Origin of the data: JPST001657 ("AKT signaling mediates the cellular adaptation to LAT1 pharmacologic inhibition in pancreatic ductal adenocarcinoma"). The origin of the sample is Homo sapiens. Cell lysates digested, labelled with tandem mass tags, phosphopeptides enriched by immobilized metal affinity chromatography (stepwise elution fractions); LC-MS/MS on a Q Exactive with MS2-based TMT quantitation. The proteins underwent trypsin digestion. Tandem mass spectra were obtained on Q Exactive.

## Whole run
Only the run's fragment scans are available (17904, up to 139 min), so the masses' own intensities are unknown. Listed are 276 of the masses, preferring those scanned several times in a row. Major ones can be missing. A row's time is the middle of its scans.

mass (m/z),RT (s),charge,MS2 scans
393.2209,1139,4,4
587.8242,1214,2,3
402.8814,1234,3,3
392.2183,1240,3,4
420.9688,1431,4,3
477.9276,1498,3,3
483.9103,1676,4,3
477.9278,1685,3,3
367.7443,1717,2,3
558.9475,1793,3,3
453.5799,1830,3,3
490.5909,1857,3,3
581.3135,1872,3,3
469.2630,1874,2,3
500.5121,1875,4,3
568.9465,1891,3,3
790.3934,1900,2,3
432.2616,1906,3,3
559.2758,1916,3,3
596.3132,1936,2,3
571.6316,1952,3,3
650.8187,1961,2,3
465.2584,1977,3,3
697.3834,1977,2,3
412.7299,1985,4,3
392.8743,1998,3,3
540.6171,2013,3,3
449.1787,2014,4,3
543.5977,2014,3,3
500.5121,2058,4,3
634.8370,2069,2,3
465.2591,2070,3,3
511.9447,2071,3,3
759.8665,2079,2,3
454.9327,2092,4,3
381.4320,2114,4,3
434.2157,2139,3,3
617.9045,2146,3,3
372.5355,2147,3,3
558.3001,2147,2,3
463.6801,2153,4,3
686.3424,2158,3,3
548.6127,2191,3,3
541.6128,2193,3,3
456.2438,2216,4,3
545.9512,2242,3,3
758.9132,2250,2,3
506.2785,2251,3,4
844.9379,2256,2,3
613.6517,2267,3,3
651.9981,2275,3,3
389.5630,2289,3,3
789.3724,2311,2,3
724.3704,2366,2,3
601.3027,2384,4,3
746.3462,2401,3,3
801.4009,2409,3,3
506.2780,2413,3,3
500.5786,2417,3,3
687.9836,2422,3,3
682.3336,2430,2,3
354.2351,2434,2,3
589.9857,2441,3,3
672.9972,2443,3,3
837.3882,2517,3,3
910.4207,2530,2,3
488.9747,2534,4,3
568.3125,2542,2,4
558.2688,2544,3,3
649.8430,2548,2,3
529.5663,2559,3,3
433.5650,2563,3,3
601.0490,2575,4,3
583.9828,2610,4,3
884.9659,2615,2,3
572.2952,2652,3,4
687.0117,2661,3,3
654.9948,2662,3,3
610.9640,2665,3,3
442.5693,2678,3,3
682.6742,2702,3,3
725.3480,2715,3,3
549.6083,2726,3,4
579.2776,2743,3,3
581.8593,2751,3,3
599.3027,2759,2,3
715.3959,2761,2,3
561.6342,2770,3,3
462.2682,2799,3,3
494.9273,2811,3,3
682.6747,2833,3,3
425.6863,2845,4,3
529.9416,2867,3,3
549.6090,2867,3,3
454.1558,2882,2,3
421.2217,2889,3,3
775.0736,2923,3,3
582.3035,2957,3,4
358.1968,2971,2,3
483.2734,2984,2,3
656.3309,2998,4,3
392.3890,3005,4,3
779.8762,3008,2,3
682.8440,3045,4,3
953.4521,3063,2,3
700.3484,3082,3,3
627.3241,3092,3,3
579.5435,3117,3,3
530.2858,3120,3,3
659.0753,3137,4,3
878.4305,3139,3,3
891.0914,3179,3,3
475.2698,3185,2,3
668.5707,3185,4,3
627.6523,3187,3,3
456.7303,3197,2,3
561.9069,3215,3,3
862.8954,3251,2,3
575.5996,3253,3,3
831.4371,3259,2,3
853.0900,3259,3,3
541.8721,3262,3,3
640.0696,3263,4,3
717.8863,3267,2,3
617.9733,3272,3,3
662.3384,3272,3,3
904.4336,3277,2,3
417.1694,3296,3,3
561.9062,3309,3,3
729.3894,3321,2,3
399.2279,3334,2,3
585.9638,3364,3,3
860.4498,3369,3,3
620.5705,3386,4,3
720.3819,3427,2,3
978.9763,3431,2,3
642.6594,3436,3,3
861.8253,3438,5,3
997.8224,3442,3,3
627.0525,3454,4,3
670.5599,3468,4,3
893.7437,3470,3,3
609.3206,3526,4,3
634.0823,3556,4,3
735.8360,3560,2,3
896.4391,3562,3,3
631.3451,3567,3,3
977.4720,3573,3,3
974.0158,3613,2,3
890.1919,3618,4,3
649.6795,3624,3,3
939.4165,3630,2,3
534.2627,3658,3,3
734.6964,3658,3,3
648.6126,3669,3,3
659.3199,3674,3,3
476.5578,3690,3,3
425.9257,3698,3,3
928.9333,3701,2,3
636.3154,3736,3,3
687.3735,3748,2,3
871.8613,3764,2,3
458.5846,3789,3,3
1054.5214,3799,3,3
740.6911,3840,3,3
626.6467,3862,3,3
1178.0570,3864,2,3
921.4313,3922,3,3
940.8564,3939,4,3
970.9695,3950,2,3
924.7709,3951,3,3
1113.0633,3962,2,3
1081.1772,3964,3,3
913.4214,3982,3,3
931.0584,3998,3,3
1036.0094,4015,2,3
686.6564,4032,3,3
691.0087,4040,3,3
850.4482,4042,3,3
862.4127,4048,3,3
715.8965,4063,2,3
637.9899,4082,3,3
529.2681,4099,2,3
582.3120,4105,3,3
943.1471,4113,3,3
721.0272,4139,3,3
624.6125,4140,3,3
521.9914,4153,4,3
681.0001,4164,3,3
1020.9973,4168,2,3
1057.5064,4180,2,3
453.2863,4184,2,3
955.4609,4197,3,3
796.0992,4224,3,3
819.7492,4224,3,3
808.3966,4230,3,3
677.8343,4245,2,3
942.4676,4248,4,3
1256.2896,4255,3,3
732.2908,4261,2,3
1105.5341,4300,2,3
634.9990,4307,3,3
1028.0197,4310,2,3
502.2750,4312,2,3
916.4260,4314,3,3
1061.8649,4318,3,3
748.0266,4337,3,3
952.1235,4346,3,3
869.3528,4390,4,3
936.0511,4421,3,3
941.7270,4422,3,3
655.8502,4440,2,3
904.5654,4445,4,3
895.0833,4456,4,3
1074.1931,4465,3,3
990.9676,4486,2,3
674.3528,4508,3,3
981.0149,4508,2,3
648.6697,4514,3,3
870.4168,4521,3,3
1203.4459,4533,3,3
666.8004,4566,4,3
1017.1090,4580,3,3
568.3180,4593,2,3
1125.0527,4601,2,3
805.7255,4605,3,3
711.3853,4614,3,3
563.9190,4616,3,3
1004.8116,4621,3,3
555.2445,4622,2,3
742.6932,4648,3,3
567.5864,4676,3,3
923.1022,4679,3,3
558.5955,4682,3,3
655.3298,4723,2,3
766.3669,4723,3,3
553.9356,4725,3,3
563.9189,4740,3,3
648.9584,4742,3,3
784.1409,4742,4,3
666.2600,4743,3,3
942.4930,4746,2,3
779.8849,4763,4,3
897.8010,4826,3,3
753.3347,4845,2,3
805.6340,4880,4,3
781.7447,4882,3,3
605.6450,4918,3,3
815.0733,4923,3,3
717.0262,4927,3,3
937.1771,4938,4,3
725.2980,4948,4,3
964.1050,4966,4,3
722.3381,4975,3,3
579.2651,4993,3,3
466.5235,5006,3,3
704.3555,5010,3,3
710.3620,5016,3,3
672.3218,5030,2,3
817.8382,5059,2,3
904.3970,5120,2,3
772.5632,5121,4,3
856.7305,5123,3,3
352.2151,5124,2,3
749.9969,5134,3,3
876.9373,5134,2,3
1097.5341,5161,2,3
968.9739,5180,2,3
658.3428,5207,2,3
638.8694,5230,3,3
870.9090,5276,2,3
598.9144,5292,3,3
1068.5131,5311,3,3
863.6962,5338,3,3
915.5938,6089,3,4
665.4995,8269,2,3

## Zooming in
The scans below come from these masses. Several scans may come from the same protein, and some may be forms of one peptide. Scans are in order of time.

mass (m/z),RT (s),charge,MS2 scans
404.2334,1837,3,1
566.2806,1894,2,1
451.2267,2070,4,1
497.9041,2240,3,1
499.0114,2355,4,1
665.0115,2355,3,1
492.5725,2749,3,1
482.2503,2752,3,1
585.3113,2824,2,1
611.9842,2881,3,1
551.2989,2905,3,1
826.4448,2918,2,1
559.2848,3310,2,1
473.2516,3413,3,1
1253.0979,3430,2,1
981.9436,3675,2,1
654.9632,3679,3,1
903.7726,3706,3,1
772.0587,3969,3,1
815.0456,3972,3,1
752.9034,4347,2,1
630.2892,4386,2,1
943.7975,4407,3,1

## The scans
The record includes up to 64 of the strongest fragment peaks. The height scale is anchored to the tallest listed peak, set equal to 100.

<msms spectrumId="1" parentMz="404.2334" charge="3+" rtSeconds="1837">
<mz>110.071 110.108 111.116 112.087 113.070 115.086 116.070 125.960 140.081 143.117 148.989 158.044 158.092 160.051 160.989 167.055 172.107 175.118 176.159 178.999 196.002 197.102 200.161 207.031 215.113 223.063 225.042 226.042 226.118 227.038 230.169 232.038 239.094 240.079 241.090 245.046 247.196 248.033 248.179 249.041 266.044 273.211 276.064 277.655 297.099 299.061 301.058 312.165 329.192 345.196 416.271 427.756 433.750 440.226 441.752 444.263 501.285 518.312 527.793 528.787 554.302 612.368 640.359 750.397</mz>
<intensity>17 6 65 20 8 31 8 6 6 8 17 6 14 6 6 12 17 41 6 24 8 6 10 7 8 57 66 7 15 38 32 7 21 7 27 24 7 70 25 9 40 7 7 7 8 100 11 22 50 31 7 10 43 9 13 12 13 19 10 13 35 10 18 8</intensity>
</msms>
Top candidate: (tmt)-DVGRPQPGR (very high, 99%)
Annotated peaks: 112.09 imm. R-NH3, 158.09 y1-NH3, 175.12 y1, 215.11 y2-NH3, 230.17 cleaved tag, 277.66 y5++, 312.17 y3-NH3, 329.19 y3, 345.20 b1, 416.27 a2, 433.75 y8++, 440.23 y4-NH3, 441.75 b6++, 444.26 b2, 501.29 b3, 554.30 y5, 640.36 b4-NH3, 750.40 y7-NH3

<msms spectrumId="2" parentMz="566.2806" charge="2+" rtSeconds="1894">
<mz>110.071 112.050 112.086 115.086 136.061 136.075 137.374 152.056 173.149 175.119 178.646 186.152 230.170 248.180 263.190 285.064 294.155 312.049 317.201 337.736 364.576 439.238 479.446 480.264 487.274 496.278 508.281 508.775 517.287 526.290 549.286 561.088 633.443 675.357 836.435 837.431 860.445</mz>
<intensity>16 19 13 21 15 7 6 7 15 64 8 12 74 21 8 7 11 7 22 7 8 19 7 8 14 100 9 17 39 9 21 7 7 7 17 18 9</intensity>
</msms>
Top candidate: none found

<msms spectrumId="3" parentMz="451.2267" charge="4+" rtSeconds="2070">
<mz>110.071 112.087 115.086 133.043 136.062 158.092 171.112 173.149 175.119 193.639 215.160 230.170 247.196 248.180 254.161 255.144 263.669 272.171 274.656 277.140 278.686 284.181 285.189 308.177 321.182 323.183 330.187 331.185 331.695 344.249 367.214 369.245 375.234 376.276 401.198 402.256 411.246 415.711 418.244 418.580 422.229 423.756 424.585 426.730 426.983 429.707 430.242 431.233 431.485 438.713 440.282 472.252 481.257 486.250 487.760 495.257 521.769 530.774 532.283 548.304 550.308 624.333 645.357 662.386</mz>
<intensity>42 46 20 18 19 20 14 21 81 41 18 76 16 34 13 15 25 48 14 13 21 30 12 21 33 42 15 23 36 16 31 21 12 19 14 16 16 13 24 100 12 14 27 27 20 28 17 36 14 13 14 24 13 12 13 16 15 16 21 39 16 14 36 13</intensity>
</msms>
Top candidate: (tmt)-RAS(ph)DC(cam)GLAPHRPR (very high, 99%)
Annotated peaks: 110.07 imm. H, 112.09 imm. R-NH3, 133.04 imm. C(cam), 158.09 y1-NH3, 171.11 internal-GL, 175.12 y1, 193.64 b1++, 230.17 cleaved tag, 254.16 y2-H2O, 255.14 y2-NH3, 263.67 b3-H3PO4++, 272.17 y2, 274.66 y4-NH3++, 321.18 b4-H3PO4++, 323.18 y5-NH3++, 331.70 y5++, 367.21 y6++, 401.20 b5-H3PO4++, 411.25 y3-NH3, 423.76 y7++, 426.73 p-H3PO4++++, 426.98 p-H3PO4++++ M+1, 429.71 b6-H3PO4++, 440.28 b2-NH3, 486.25 b7-H3PO4++, 521.77 b8-H3PO4++, 532.28 y9++, 548.30 y4-NH3, 645.36 y5-NH3, 662.39 y5

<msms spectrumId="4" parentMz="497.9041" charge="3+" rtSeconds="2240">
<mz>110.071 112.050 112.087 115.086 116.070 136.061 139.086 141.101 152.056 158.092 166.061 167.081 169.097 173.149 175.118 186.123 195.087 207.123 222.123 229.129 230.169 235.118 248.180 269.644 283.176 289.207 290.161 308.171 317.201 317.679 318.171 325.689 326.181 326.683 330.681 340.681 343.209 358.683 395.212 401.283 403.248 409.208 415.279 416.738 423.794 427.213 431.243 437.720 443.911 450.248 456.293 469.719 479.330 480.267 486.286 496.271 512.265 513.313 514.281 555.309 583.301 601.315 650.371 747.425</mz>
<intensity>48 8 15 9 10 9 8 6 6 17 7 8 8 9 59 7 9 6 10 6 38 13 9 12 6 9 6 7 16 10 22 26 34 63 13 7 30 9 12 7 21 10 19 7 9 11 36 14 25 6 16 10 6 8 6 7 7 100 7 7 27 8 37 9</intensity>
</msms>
Top candidate: (tmt)-SNM(ox)S(ph)PHGLPAR (very high, 99%)
Annotated peaks: 110.07 imm. H, 112.09 imm. R-NH3, 141.10 internal-PA-CO, 158.09 y1-NH3, 169.10 internal-PA, 175.12 y1, 195.09 internal-HG, 207.12 internal-PH-CO, 229.13 y2-NH3, 230.17 cleaved tag, 235.12 internal-PH, 289.21 a1, 308.17 internal-HGL, 317.20 b1, 325.69 y6++, 326.18 y3-NH3, 343.21 y3, 403.25 a2, 431.24 b2, 456.29 y4, 469.72 b7-H3PO4++, 513.31 y5, 514.28 b3-CH4SO, 650.37 y6, 747.43 y7

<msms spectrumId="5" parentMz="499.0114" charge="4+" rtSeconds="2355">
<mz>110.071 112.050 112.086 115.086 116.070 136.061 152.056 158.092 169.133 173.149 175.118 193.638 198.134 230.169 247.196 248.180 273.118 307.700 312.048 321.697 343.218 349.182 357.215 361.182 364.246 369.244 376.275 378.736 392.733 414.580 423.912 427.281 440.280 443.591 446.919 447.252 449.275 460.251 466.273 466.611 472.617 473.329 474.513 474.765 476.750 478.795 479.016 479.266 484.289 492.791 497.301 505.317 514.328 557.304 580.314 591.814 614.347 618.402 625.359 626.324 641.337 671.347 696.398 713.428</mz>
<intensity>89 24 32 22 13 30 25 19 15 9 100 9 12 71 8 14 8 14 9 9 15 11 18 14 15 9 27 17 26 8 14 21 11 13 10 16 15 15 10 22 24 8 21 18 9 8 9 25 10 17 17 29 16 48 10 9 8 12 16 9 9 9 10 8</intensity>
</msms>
Top candidate: (tmt)-RAGQAALSERS(ph)PVADR (very high, 98%)
Annotated peaks: 112.09 imm. R-NH3, 158.09 y1-NH3, 175.12 y1, 193.64 b1++, 230.17 cleaved tag, 273.12 y2-NH3, 321.70 b4++, 357.22 b5++, 361.18 y3, 392.73 b6++, 423.91 b10+++, 440.28 b2-NH3, 449.28 b7++, 460.25 y4, 474.51 p-H3PO4++++, 474.77 p-H3PO4++++ M+1, 492.79 b8++, 497.30 b3-NH3, 514.33 b3, 557.30 y5, 591.81 y11-H3PO4++, 625.36 b4-NH3, 626.32 y6-H3PO4, 696.40 b5-NH3, 713.43 b5

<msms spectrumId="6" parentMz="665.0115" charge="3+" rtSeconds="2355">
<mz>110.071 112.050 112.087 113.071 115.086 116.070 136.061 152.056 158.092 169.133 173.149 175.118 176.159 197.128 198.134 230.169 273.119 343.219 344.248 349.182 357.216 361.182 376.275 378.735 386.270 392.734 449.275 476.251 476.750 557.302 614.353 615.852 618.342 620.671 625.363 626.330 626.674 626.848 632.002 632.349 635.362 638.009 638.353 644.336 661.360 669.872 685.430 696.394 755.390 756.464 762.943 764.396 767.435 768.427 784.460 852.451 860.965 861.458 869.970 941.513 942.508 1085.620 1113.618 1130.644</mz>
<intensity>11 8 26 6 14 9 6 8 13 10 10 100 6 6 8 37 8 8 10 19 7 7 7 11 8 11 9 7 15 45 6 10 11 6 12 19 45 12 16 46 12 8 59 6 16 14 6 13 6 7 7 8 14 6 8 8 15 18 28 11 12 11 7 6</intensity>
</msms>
Same neutral mass as scan 5, at another charge and at about the same time. The peaks in common include that scan's b5++, b6++, b7++, y1, y3 and y5.
Top candidate: (tmt)-RAGQAALSERS(ph)PVADR (very high, 99%)
Annotated peaks: 112.09 imm. R-NH3, 158.09 y1-NH3, 169.13 internal-PV-CO, 175.12 y1, 197.13 internal-PV, 230.17 cleaved tag, 273.12 y2-NH3, 357.22 b5++, 361.18 y3, 386.27 b1, 392.73 b6++, 449.28 b7++, 557.30 y5, 625.36 b4-NH3, 626.33 y6-H3PO4, 626.85 b10-NH3++, 632.35 p-H3PO4+++, 635.36 b10++, 669.87 b11-H3PO4++, 696.39 b5-NH3, 755.39 y15-H3PO4++, 756.46 a6, 767.44 b6-NH3, 784.46 b6, 860.97 b15-H3PO4++, 1085.62 a9, 1113.62 b9

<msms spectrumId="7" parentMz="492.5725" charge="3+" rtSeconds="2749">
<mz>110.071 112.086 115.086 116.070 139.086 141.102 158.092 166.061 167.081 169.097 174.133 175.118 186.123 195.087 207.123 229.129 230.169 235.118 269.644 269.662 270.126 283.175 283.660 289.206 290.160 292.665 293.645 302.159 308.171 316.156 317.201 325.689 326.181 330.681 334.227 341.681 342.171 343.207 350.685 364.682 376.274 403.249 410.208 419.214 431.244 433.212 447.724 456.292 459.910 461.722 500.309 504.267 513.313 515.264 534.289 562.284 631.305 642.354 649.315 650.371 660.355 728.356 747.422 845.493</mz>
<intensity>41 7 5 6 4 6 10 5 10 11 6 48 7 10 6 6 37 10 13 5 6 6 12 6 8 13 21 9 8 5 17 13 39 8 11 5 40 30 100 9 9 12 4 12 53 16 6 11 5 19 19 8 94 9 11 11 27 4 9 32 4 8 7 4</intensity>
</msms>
Compared with scan 4, the neutral mass is about 15.99 Da lighter. The peaks in common include that scan's b2, y1, y3, y4, y5, y6, y6++ and y7.
Top candidate: (tmt)-SNMS(ph)PHGLPAR (very high, 99%)
Annotated peaks: 110.07 imm. H, 112.09 imm. R-NH3, 141.10 internal-PA-CO, 158.09 y1-NH3, 169.10 internal-PA, 175.12 y1, 195.09 internal-HG, 207.12 internal-PH-CO, 229.13 y2-NH3, 230.17 cleaved tag, 235.12 internal-PH, 289.21 a1, 308.17 internal-HGL, 317.20 b1, 325.69 y6++, 326.18 y3-NH3, 343.21 y3, 403.25 a2, 431.24 b2, 433.21 b6-H3PO4++, 456.29 y4, 459.91 p-H3PO4+++, 461.72 b7-H3PO4++, 513.31 y5, 534.29 a3, 562.28 b3, 631.31 b4-H3PO4, 650.37 y6, 728.36 b5-H3PO4, 747.42 y7

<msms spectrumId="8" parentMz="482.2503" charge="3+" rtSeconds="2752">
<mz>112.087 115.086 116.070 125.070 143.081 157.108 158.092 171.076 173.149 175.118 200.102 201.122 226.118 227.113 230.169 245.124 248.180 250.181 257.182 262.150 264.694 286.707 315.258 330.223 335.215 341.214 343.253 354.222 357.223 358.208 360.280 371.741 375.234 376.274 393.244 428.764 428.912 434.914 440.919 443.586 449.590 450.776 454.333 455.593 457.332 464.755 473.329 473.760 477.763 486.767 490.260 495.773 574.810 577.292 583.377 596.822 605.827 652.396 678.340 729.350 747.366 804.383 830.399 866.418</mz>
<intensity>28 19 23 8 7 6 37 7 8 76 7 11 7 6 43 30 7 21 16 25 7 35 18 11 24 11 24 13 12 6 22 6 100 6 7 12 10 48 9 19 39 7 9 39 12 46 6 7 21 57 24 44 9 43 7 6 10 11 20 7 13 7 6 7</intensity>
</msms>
Top candidate: (tmt)-LRTS(ph)TSDLSR (high, 90%) / (tmt)-LRT(ph)STSDLSR (very low, 10%)
These differ only in where the modification sits.
Annotated peaks (first sequence): 112.09 imm. R-NH3, 157.11 y1-H2O, 158.09 y1-NH3, 175.12 y1, 201.12 internal-LS, 230.17 cleaved tag, 245.12 y2-NH3, 250.18 b2++, 262.15 y2, 315.26 a1, 335.22 b4-H3PO4++, 343.25 b1, 357.22 y3-H2O, 358.21 y3-NH3, 375.23 y3, 449.59 p-H3PO4+++, 486.77 b7-H3PO4++, 490.26 y4, 577.29 y5, 583.38 b3-NH3, 678.34 y6, 747.37 y7-H3PO4

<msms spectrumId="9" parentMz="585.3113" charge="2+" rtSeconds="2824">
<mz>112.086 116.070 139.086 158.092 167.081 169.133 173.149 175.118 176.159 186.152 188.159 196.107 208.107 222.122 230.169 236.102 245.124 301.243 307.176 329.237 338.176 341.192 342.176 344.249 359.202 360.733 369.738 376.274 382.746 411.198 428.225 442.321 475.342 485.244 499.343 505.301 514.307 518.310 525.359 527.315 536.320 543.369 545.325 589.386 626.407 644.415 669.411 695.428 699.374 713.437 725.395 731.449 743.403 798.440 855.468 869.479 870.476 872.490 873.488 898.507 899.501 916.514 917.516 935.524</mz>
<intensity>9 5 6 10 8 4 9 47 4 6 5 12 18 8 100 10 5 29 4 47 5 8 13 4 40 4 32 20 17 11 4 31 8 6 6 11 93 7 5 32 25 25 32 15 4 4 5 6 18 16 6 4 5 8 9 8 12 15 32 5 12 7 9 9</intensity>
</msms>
Top candidate: (tmt)-VLTTS(ph)PSR (very high, 98%)
Annotated peaks: 112.09 imm. R-NH3, 158.09 y1-NH3, 175.12 y1, 230.17 cleaved tag, 245.12 y2-NH3, 301.24 a1, 329.24 b1, 341.19 y3-H2O, 342.18 y3-NH3, 359.20 y3, 428.23 y4-H3PO4, 442.32 b2, 525.36 b3-H2O, 536.32 p-H3PO4++, 543.37 b3, 626.41 b4-H2O, 644.42 b4, 713.44 b5-H3PO4, 743.40 y7-H3PO4

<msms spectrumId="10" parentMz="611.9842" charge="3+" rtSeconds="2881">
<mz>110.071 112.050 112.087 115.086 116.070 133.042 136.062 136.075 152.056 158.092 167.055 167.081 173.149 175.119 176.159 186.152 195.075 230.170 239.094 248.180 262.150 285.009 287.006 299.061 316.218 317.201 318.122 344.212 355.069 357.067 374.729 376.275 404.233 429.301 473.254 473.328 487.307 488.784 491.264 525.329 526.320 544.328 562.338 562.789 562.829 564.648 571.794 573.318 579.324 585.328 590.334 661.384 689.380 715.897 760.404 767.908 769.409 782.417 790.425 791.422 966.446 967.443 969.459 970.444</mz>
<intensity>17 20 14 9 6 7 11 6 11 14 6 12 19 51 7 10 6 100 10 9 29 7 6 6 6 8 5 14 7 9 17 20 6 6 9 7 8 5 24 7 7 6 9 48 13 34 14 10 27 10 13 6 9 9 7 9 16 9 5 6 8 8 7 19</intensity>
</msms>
Top candidate: (tmt)-SSSVTS(ph)IDK(tmt)ESR (moderate, 75%) / (tmt)-SSSVT(ph)SIDK(tmt)ESR (very low, 25%)
These differ only in where the modification sits.
Annotated peaks (first sequence): 112.09 imm. R-NH3, 158.09 y1-NH3, 175.12 y1, 230.17 cleaved tag, 262.15 y2, 317.20 b1, 374.73 y4++, 404.23 b2, 473.25 b3-H2O, 488.78 y6++, 491.26 b3, 562.34 a4, 579.32 p-H3PO4+++, 590.33 b4, 760.40 b6-H3PO4

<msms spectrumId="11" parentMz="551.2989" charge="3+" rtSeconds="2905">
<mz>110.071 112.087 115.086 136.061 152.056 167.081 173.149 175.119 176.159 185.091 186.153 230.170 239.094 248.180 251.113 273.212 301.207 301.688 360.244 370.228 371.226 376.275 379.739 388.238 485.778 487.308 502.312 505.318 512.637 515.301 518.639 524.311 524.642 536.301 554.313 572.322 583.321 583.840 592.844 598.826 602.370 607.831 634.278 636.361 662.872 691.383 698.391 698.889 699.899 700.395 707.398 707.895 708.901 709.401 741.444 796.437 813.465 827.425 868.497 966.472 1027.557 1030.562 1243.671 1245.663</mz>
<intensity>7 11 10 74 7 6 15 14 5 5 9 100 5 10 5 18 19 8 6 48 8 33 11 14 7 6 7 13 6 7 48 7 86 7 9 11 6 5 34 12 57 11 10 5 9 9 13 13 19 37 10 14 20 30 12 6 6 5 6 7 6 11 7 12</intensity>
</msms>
Top candidate: (tmt)-AS(ph)PSLERPEK(tmt) (high, 90%) / (tmt)-ASPS(ph)LERPEK(tmt) (very low, 10%)
These differ only in where the modification sits.
Annotated peaks (first sequence): 112.09 imm. R-NH3, 230.17 cleaved tag, 273.21 a1, 301.21 b1, 301.69 y3++, 370.23 b2-H3PO4, 371.23 y4-NH3++, 376.28 y1, 379.74 y4++, 487.31 y2-H2O, 505.32 y2, 518.64 p-H3PO4+++, 554.31 b4-H3PO4, 583.32 internal-PSLER, 583.84 y8-H2O++, 592.84 y8++, 602.37 y3, 634.28 b4-H2O, 741.44 y4-NH3, 796.44 b6-H3PO4

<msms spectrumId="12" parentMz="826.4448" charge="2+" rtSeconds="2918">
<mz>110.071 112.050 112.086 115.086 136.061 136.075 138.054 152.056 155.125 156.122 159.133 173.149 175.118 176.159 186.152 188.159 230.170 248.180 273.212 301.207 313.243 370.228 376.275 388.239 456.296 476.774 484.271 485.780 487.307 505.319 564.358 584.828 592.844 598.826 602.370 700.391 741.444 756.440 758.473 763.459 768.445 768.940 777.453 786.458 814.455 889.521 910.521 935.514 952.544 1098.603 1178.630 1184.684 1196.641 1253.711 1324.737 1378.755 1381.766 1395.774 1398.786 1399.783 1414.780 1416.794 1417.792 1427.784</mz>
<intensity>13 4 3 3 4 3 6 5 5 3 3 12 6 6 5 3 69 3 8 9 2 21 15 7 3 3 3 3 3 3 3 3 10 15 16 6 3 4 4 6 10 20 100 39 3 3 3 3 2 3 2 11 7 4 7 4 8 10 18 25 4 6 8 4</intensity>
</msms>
The same neutral mass as scan 11, at another charge and at about the same time. Shared peaks include scan 11's b1, y1, y2, y3 and y8++.
Top candidate: (tmt)-AS(ph)PSLERPEK(tmt) (very high, 99%)
Annotated peaks: 112.09 imm. R-NH3, 230.17 cleaved tag, 273.21 a1, 301.21 b1, 370.23 b2-H3PO4, 376.28 y1, 476.77 b7-H3PO4++, 487.31 y2-H2O, 505.32 y2, 592.84 y8++, 602.37 y3, 741.44 y4-NH3, 758.47 y4, 777.45 p-H3PO4++, 952.54 b7-H3PO4, 1178.63 b9-H3PO4, 1184.68 y8, 1253.71 y9-H3PO4

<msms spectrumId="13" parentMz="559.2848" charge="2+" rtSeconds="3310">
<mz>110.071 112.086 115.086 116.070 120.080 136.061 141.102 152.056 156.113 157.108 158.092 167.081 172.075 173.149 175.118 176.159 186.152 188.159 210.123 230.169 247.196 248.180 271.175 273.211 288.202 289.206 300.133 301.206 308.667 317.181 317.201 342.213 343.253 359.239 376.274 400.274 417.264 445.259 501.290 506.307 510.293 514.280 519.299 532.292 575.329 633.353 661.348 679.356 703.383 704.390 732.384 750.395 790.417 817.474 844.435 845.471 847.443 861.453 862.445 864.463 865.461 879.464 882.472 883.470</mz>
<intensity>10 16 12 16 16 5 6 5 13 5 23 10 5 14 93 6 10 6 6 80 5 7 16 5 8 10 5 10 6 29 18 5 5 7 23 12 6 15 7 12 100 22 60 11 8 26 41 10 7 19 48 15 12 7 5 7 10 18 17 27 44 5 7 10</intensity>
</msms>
Top candidate: (tmt)-SQS(ph)FALR (very high, 99%)
Annotated peaks: 112.09 imm. R-NH3, 120.08 imm. F, 157.11 y1-H2O, 158.09 y1-NH3, 175.12 y1, 230.17 cleaved tag, 271.18 y2-NH3, 288.20 y2, 289.21 a1, 317.20 b1, 342.21 y3-NH3, 359.24 y3, 417.26 a2, 445.26 b2, 506.31 y4, 510.29 p-H3PO4++, 514.28 b3-H3PO4, 575.33 y5-H3PO4, 661.35 b4-H3PO4, 703.38 y6-H3PO4, 732.38 b5-H3PO4, 845.47 b6-H3PO4

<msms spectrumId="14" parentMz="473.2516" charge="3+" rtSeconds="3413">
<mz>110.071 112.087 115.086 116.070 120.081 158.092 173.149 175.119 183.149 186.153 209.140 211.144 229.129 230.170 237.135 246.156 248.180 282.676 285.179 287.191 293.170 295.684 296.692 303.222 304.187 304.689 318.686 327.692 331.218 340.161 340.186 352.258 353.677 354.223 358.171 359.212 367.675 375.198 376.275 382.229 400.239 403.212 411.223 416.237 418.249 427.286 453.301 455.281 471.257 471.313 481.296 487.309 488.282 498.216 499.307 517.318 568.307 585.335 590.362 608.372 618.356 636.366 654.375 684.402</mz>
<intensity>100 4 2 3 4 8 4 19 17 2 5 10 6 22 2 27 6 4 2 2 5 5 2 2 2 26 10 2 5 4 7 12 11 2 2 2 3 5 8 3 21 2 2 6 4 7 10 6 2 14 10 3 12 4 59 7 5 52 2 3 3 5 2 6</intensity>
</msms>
Top candidate: (tmt)-TS(ph)VHVPLEAR (high, 95%)
Annotated peaks: 110.07 imm. H, 112.09 imm. R-NH3, 158.09 y1-NH3, 175.12 y1, 183.15 internal-PL-CO, 209.14 internal-VH-CO, 211.14 internal-PL, 229.13 y2-NH3, 230.17 cleaved tag, 237.14 internal-VH, 246.16 y2, 293.17 y5++, 303.22 a1, 318.69 b4-H3PO4++, 331.22 b1, 340.19 internal-PLE, 358.17 y3-NH3, 367.68 b4++, 375.20 y3, 400.24 b2-H3PO4, 411.22 internal-PLEA, 471.26 y4-NH3, 488.28 y4, 498.22 b2, 499.31 b3-H3PO4, 568.31 y5-NH3, 585.34 y5, 636.37 b4-H3PO4, 684.40 y6

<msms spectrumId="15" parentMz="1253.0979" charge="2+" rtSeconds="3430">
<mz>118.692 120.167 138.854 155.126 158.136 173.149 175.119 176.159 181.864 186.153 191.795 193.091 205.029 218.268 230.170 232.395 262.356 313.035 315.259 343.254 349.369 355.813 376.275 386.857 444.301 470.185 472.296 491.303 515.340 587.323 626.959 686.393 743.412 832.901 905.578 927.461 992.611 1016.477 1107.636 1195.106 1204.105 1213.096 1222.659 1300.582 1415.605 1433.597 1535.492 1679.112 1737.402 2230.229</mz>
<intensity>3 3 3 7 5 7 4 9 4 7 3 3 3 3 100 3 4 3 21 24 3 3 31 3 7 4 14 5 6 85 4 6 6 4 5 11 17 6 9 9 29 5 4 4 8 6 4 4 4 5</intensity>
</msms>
Top candidate: (tmt)-IEDVGS(ph)DEEDDSGK(tmt)DK(tmt) (very high, 99%)
Annotated peaks: 230.17 cleaved tag, 315.26 a1, 343.25 b1, 376.28 y1, 444.30 a2, 472.30 b2, 491.30 y2, 587.32 b3, 686.39 b4, 743.41 b5, 832.90 y11-H3PO4++, 905.58 y4, 927.46 b7-H3PO4, 992.61 y5, 1016.48 b15-H3PO4++, 1107.64 y6, 1204.11 p-H3PO4++, 1222.66 y7, 1300.58 b10-H3PO4, 1415.61 b11-H3PO4

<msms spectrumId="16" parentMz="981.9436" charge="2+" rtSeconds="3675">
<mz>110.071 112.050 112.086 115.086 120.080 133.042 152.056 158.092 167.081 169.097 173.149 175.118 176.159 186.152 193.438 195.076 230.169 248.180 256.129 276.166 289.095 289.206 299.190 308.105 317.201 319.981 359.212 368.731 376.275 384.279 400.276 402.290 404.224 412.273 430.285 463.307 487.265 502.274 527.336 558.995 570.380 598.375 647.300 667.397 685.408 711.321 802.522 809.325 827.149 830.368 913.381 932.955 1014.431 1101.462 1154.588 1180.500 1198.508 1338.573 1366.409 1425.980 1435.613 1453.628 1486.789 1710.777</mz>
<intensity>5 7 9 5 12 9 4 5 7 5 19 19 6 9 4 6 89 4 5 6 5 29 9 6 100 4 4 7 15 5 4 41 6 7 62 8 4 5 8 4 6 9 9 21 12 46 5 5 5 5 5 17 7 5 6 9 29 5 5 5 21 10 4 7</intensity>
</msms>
Top candidate: (tmt)-SLPAS(ph)PSTSDFC(cam)QTR (high, 95%)
Annotated peaks: 112.09 imm. R-NH3, 120.08 imm. F, 133.04 imm. C(cam), 158.09 y1-NH3, 169.10 internal-PA, 175.12 y1, 230.17 cleaved tag, 276.17 y2, 289.10 internal-C(cam)Q, 289.21 a1, 308.11 internal-FC(cam), 317.20 b1, 402.29 a2, 404.22 y3, 412.27 b2-H2O, 430.29 b2, 527.34 b3, 570.38 a4, 598.38 b4, 667.40 b5-H3PO4, 711.32 y5, 809.33 y6-NH3, 913.38 y7, 932.96 p-H3PO4++, 1014.43 y8, 1101.46 y9, 1154.59 b10-H3PO4, 1180.50 y10-H2O, 1198.51 y10, 1338.57 y12-H3PO4, 1435.61 y13-H3PO4

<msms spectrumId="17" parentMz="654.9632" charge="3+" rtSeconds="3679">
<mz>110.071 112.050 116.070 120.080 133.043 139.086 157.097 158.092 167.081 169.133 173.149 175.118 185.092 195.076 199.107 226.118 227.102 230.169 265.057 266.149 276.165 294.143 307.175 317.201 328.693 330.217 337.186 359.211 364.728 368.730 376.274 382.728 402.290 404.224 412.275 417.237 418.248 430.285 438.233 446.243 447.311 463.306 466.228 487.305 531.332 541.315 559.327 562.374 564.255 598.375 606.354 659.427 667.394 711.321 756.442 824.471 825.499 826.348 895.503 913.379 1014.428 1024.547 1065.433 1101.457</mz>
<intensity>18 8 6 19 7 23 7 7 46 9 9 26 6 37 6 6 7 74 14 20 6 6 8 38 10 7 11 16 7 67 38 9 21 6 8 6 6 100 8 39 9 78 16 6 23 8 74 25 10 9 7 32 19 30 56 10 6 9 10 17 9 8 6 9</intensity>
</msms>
The same neutral mass as scan 16, at another charge and at about the same time. Recurring here: scan 16's b4, y1, y2, y3, y5, y7, y8 and y9.
Top candidate: (tmt)-SLPAS(ph)PSTSDFC(cam)QTR (very high, 99%)
Annotated peaks: 120.08 imm. F, 133.04 imm. C(cam), 158.09 y1-NH3, 175.12 y1, 230.17 cleaved tag, 276.17 y2, 317.20 b1, 402.29 a2, 404.22 y3, 412.28 b2-H2O, 430.29 b2, 564.26 y4, 598.38 b4, 667.39 b5-H3PO4, 711.32 y5, 826.35 y6, 913.38 y7, 1014.43 y8, 1101.46 y9

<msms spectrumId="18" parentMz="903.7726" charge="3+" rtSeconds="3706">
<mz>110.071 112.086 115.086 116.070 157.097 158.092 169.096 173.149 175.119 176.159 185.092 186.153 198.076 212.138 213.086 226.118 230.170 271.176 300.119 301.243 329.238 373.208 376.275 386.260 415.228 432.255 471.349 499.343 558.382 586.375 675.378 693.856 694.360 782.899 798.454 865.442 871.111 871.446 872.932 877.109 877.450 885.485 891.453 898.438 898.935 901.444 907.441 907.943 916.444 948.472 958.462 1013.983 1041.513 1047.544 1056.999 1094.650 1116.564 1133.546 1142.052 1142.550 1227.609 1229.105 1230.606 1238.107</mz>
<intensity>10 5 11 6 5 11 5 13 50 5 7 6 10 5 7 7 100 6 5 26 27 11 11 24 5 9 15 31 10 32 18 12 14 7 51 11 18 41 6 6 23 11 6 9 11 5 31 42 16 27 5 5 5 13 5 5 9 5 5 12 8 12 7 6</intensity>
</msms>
Top candidate: (tmt)-VGLSPDSPAGDRNS(ph)VGSEGSVGSIR (very high, 98%)
Annotated peaks: 112.09 imm. R-NH3, 157.10 internal-VG, 158.09 y1-NH3, 169.10 internal-PA, 175.12 y1, 185.09 internal-SP, 213.09 internal-PD, 226.12 internal-PAG, 230.17 cleaved tag, 271.18 y2-NH3, 300.12 internal-SPD, 301.24 a1, 329.24 b1, 386.26 b2, 415.23 y4-NH3, 432.26 y4, 471.35 a3, 499.34 b3, 558.38 a4, 586.38 b4, 675.38 y7, 693.86 y14-H3PO4++, 694.36 y14-H3PO4++ M+1, 782.90 b14-H3PO4++, 798.45 b6, 871.11 p-H3PO4+++, 871.45 p-H3PO4+++ M+1, 885.49 b7, 891.45 y9, 907.44 y19-H3PO4++, 907.94 y19-H3PO4++ M+1, 948.47 y10, 1047.54 y11, 1057.00 y22-H3PO4++, 1116.56 y12-H3PO4, 1142.05 y24-H3PO4++, 1142.55 y24-H3PO4++ M+1, 1230.61 y13-H3PO4

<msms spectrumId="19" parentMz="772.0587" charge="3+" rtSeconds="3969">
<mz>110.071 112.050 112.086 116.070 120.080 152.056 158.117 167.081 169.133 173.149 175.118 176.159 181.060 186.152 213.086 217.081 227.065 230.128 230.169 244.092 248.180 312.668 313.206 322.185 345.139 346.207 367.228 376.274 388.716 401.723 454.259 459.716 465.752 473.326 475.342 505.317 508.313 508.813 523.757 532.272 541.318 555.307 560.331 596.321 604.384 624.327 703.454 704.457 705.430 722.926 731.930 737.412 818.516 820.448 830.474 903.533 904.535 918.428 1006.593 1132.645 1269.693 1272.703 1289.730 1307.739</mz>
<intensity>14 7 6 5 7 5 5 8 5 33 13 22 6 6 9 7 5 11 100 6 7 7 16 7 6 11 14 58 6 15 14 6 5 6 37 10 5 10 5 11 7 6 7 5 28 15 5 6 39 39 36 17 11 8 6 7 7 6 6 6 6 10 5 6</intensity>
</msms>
Top candidate: (tmt)-HSTS(ph)LTQDESTLTEVK(tmt) (high, 90%)
Annotated peaks: 110.07 imm. H, 230.17 cleaved tag, 312.67 b4-H3PO4++, 345.14 internal-TQD, 367.23 b1, 376.27 y1, 454.26 b2, 459.72 b6-H2O++, 475.34 y2, 555.31 b3, 604.38 y3, 624.33 b4-H3PO4, 705.43 y4, 737.41 b5-H3PO4, 818.52 y5, 918.43 b6-H2O, 1006.59 y7

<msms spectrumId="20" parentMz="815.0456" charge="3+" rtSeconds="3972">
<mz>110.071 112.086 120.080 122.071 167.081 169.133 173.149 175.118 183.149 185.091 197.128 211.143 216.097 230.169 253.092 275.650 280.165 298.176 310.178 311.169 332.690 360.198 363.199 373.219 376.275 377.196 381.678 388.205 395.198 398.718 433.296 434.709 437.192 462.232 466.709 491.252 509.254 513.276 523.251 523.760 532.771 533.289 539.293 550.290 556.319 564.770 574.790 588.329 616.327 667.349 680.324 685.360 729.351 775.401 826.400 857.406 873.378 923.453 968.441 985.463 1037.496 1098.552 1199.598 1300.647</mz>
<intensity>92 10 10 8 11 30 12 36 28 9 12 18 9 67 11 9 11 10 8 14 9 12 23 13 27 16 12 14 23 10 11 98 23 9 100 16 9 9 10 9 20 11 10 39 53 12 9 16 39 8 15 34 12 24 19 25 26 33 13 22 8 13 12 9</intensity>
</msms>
Top candidate: (tmt)-S(ph)FSM(ox)HDLTTIQGDEPVGQR (low, 60%) / (tmt)-SFS(ph)M(ox)HDLTTIQGDEPVGQR (very low, 35%)
These differ only in where the modification sits.
Annotated peaks (first sequence): 110.07 imm. H, 112.09 imm. R-NH3, 120.08 imm. F, 175.12 y1, 230.17 cleaved tag, 360.20 y3, 466.71 b6-H3PO4++, 523.25 b7-H3PO4++, 533.29 b3-H3PO4, 539.29 y5-NH3, 556.32 y5, 667.35 y6-H2O, 680.32 b4-H3PO4, 685.36 y6, 857.41 y8, 968.44 y9-NH3, 985.46 y9, 1098.55 y10, 1199.60 y11, 1300.65 y12

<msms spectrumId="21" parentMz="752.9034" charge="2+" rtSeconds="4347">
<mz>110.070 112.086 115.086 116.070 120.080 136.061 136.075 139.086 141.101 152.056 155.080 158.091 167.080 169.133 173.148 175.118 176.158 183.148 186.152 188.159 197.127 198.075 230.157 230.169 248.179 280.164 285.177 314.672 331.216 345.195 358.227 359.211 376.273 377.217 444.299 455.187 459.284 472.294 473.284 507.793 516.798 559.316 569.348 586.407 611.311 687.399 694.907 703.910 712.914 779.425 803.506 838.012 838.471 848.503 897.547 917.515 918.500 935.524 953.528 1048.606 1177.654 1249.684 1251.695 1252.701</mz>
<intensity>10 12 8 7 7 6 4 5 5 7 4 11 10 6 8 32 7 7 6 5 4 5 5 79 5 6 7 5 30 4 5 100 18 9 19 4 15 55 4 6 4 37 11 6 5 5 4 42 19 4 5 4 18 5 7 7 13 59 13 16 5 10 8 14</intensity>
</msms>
Top candidate: (tmt)-ELPPLS(ph)PSLSR (very high, 99%)
Annotated peaks: 112.09 imm. R-NH3, 158.09 y1-NH3, 175.12 y1, 230.17 cleaved tag, 280.16 y5++, 314.67 y6-H3PO4++, 331.22 a1, 359.21 b1, 444.30 a2, 472.29 b2, 559.32 y5, 569.35 b3, 703.91 p-H3PO4++, 838.47 y8-H3PO4, 848.50 b6-H3PO4, 935.52 y9-H3PO4, 1048.61 y10-H3PO4

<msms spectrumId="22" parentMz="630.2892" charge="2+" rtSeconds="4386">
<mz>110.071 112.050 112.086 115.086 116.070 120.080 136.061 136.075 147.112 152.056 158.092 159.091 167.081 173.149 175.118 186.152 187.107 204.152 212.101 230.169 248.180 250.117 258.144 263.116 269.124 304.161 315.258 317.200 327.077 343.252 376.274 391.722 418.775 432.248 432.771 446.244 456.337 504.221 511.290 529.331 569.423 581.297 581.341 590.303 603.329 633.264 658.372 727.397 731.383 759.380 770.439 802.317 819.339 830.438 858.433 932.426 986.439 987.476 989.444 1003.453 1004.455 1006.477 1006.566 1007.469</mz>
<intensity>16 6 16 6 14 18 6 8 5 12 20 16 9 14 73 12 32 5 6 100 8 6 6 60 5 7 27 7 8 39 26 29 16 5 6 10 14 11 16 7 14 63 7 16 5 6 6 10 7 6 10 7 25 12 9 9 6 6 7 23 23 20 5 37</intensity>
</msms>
Top candidate: (tmt)-LWES(ph)MER (very high, 99%)
Annotated peaks: 112.09 imm. R-NH3, 158.09 y1-NH3, 159.09 imm. W, 175.12 y1, 230.17 cleaved tag, 304.16 y2, 315.26 a1, 343.25 b1, 504.22 y4-H3PO4, 529.33 b2, 581.30 p-H3PO4++, 633.26 y5-H3PO4, 658.37 b3, 727.40 b4-H3PO4, 819.34 y6-H3PO4, 858.43 b5-H3PO4, 987.48 b6-H3PO4

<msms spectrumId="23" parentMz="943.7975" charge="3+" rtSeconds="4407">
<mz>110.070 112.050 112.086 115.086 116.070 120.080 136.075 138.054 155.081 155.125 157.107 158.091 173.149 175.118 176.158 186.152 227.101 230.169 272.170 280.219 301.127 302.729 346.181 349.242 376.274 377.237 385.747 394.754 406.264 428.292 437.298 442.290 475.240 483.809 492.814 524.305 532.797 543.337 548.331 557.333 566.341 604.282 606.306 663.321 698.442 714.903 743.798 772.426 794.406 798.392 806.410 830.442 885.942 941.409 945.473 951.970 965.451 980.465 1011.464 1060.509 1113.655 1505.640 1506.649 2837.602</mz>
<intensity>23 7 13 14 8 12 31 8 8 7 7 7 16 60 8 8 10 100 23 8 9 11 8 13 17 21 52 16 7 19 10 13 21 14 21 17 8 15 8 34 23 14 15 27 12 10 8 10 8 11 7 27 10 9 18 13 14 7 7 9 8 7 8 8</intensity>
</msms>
Top candidate: (tmt)-K(tmt)NS(ph)ITEISDNEDDLLEYHR (high, 90%) / (tmt)-K(tmt)NSIT(ph)EISDNEDDLLEYHR (very low, 10%)
These differ only in where the modification sits.
Annotated peaks (first sequence): 110.07 imm. H, 112.09 imm. R-NH3, 136.08 imm. Y, 157.11 y1-H2O, 158.09 y1-NH3, 175.12 y1, 230.17 cleaved tag, 385.75 b3-H3PO4++, 442.29 b4-H3PO4++, 475.24 y3, 492.81 b5-H3PO4++, 532.80 b5-H2O++, 557.33 b6-H3PO4++, 604.28 y4, 714.90 b9-H3PO4++, 830.44 y6, 945.47 y7, 1060.51 y8, 1113.66 b6-H3PO4, 1505.64 y12, 1506.65 y12 M+1

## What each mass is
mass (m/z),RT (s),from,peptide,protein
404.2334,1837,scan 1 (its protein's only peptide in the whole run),(tmt)-DVGRPQPGR,TAGLN2 (rests on one peptide)
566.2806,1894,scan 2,unknown,-
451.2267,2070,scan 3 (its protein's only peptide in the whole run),(tmt)-RAS(ph)DC(cam)GLAPHRPR,SH2D5 (rests on one peptide)
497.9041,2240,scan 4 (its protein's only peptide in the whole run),(tmt)-SNM(ox)S(ph)PHGLPAR,MTA1 (rests on one peptide)
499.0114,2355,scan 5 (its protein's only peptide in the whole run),(tmt)-RAGQAALSERS(ph)PVADR,TTC3 (rests on one peptide)
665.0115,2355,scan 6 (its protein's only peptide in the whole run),(tmt)-RAGQAALSERS(ph)PVADR,TTC3 (rests on one peptide)
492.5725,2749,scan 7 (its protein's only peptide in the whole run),(tmt)-SNMS(ph)PHGLPAR,MTA1 (rests on one peptide)
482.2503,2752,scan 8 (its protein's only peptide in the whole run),(tmt)-LRTS(ph)TSDLSR (site uncertain),ARHGAP21 (rests on one peptide)
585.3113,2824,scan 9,(tmt)-VLTTS(ph)PSR,PHLDB1
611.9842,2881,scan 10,(tmt)-SSSVTS(ph)IDK(tmt)ESR (site uncertain),STXBP5
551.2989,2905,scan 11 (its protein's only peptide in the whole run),(tmt)-AS(ph)PSLERPEK(tmt) (site uncertain),KRR1 (rests on one peptide)
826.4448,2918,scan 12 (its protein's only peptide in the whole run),(tmt)-AS(ph)PSLERPEK(tmt),KRR1 (rests on one peptide)
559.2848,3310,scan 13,(tmt)-SQS(ph)FALR,CASKIN2
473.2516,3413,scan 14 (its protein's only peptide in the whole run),(tmt)-TS(ph)VHVPLEAR,FRS2 (rests on one peptide)
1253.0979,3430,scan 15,(tmt)-IEDVGS(ph)DEEDDSGK(tmt)DK(tmt),HSP90AB1 (or a close relative)
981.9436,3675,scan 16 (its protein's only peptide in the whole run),(tmt)-SLPAS(ph)PSTSDFC(cam)QTR,SSX2IP (rests on one peptide)
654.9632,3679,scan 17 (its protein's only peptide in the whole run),(tmt)-SLPAS(ph)PSTSDFC(cam)QTR,SSX2IP (rests on one peptide)
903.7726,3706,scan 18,(tmt)-VGLSPDSPAGDRNS(ph)VGSEGSVGSIR,CASKIN2
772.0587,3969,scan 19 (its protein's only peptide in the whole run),(tmt)-HSTS(ph)LTQDESTLTEVK(tmt),ZFP90 (rests on one peptide)
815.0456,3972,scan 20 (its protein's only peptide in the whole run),(tmt)-S(ph)FSM(ox)HDLTTIQGDEPVGQR (site uncertain),REEP3 (rests on one peptide)
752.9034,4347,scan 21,(tmt)-ELPPLS(ph)PSLSR,PHLDB1
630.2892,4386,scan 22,(tmt)-LWES(ph)MER,PHLDB1
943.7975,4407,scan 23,(tmt)-K(tmt)NS(ph)ITEISDNEDDLLEYHR (site uncertain),PHLDB1

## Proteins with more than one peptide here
- Scans 9, 21, 22 and 23: 4 peptides of Pleckstrin homology-like domain family B member 1 (PHLDB1, Q86UU1). These scans cover residues 415-422, 456-466, 576-594 and 675-681 of its 1377 residues.
- Scans 13 and 18: 2 peptides of Caskin-2 (CASKIN2, Q8WXE0). These scans cover residues 390-414 and 856-862 of its 1202 residues.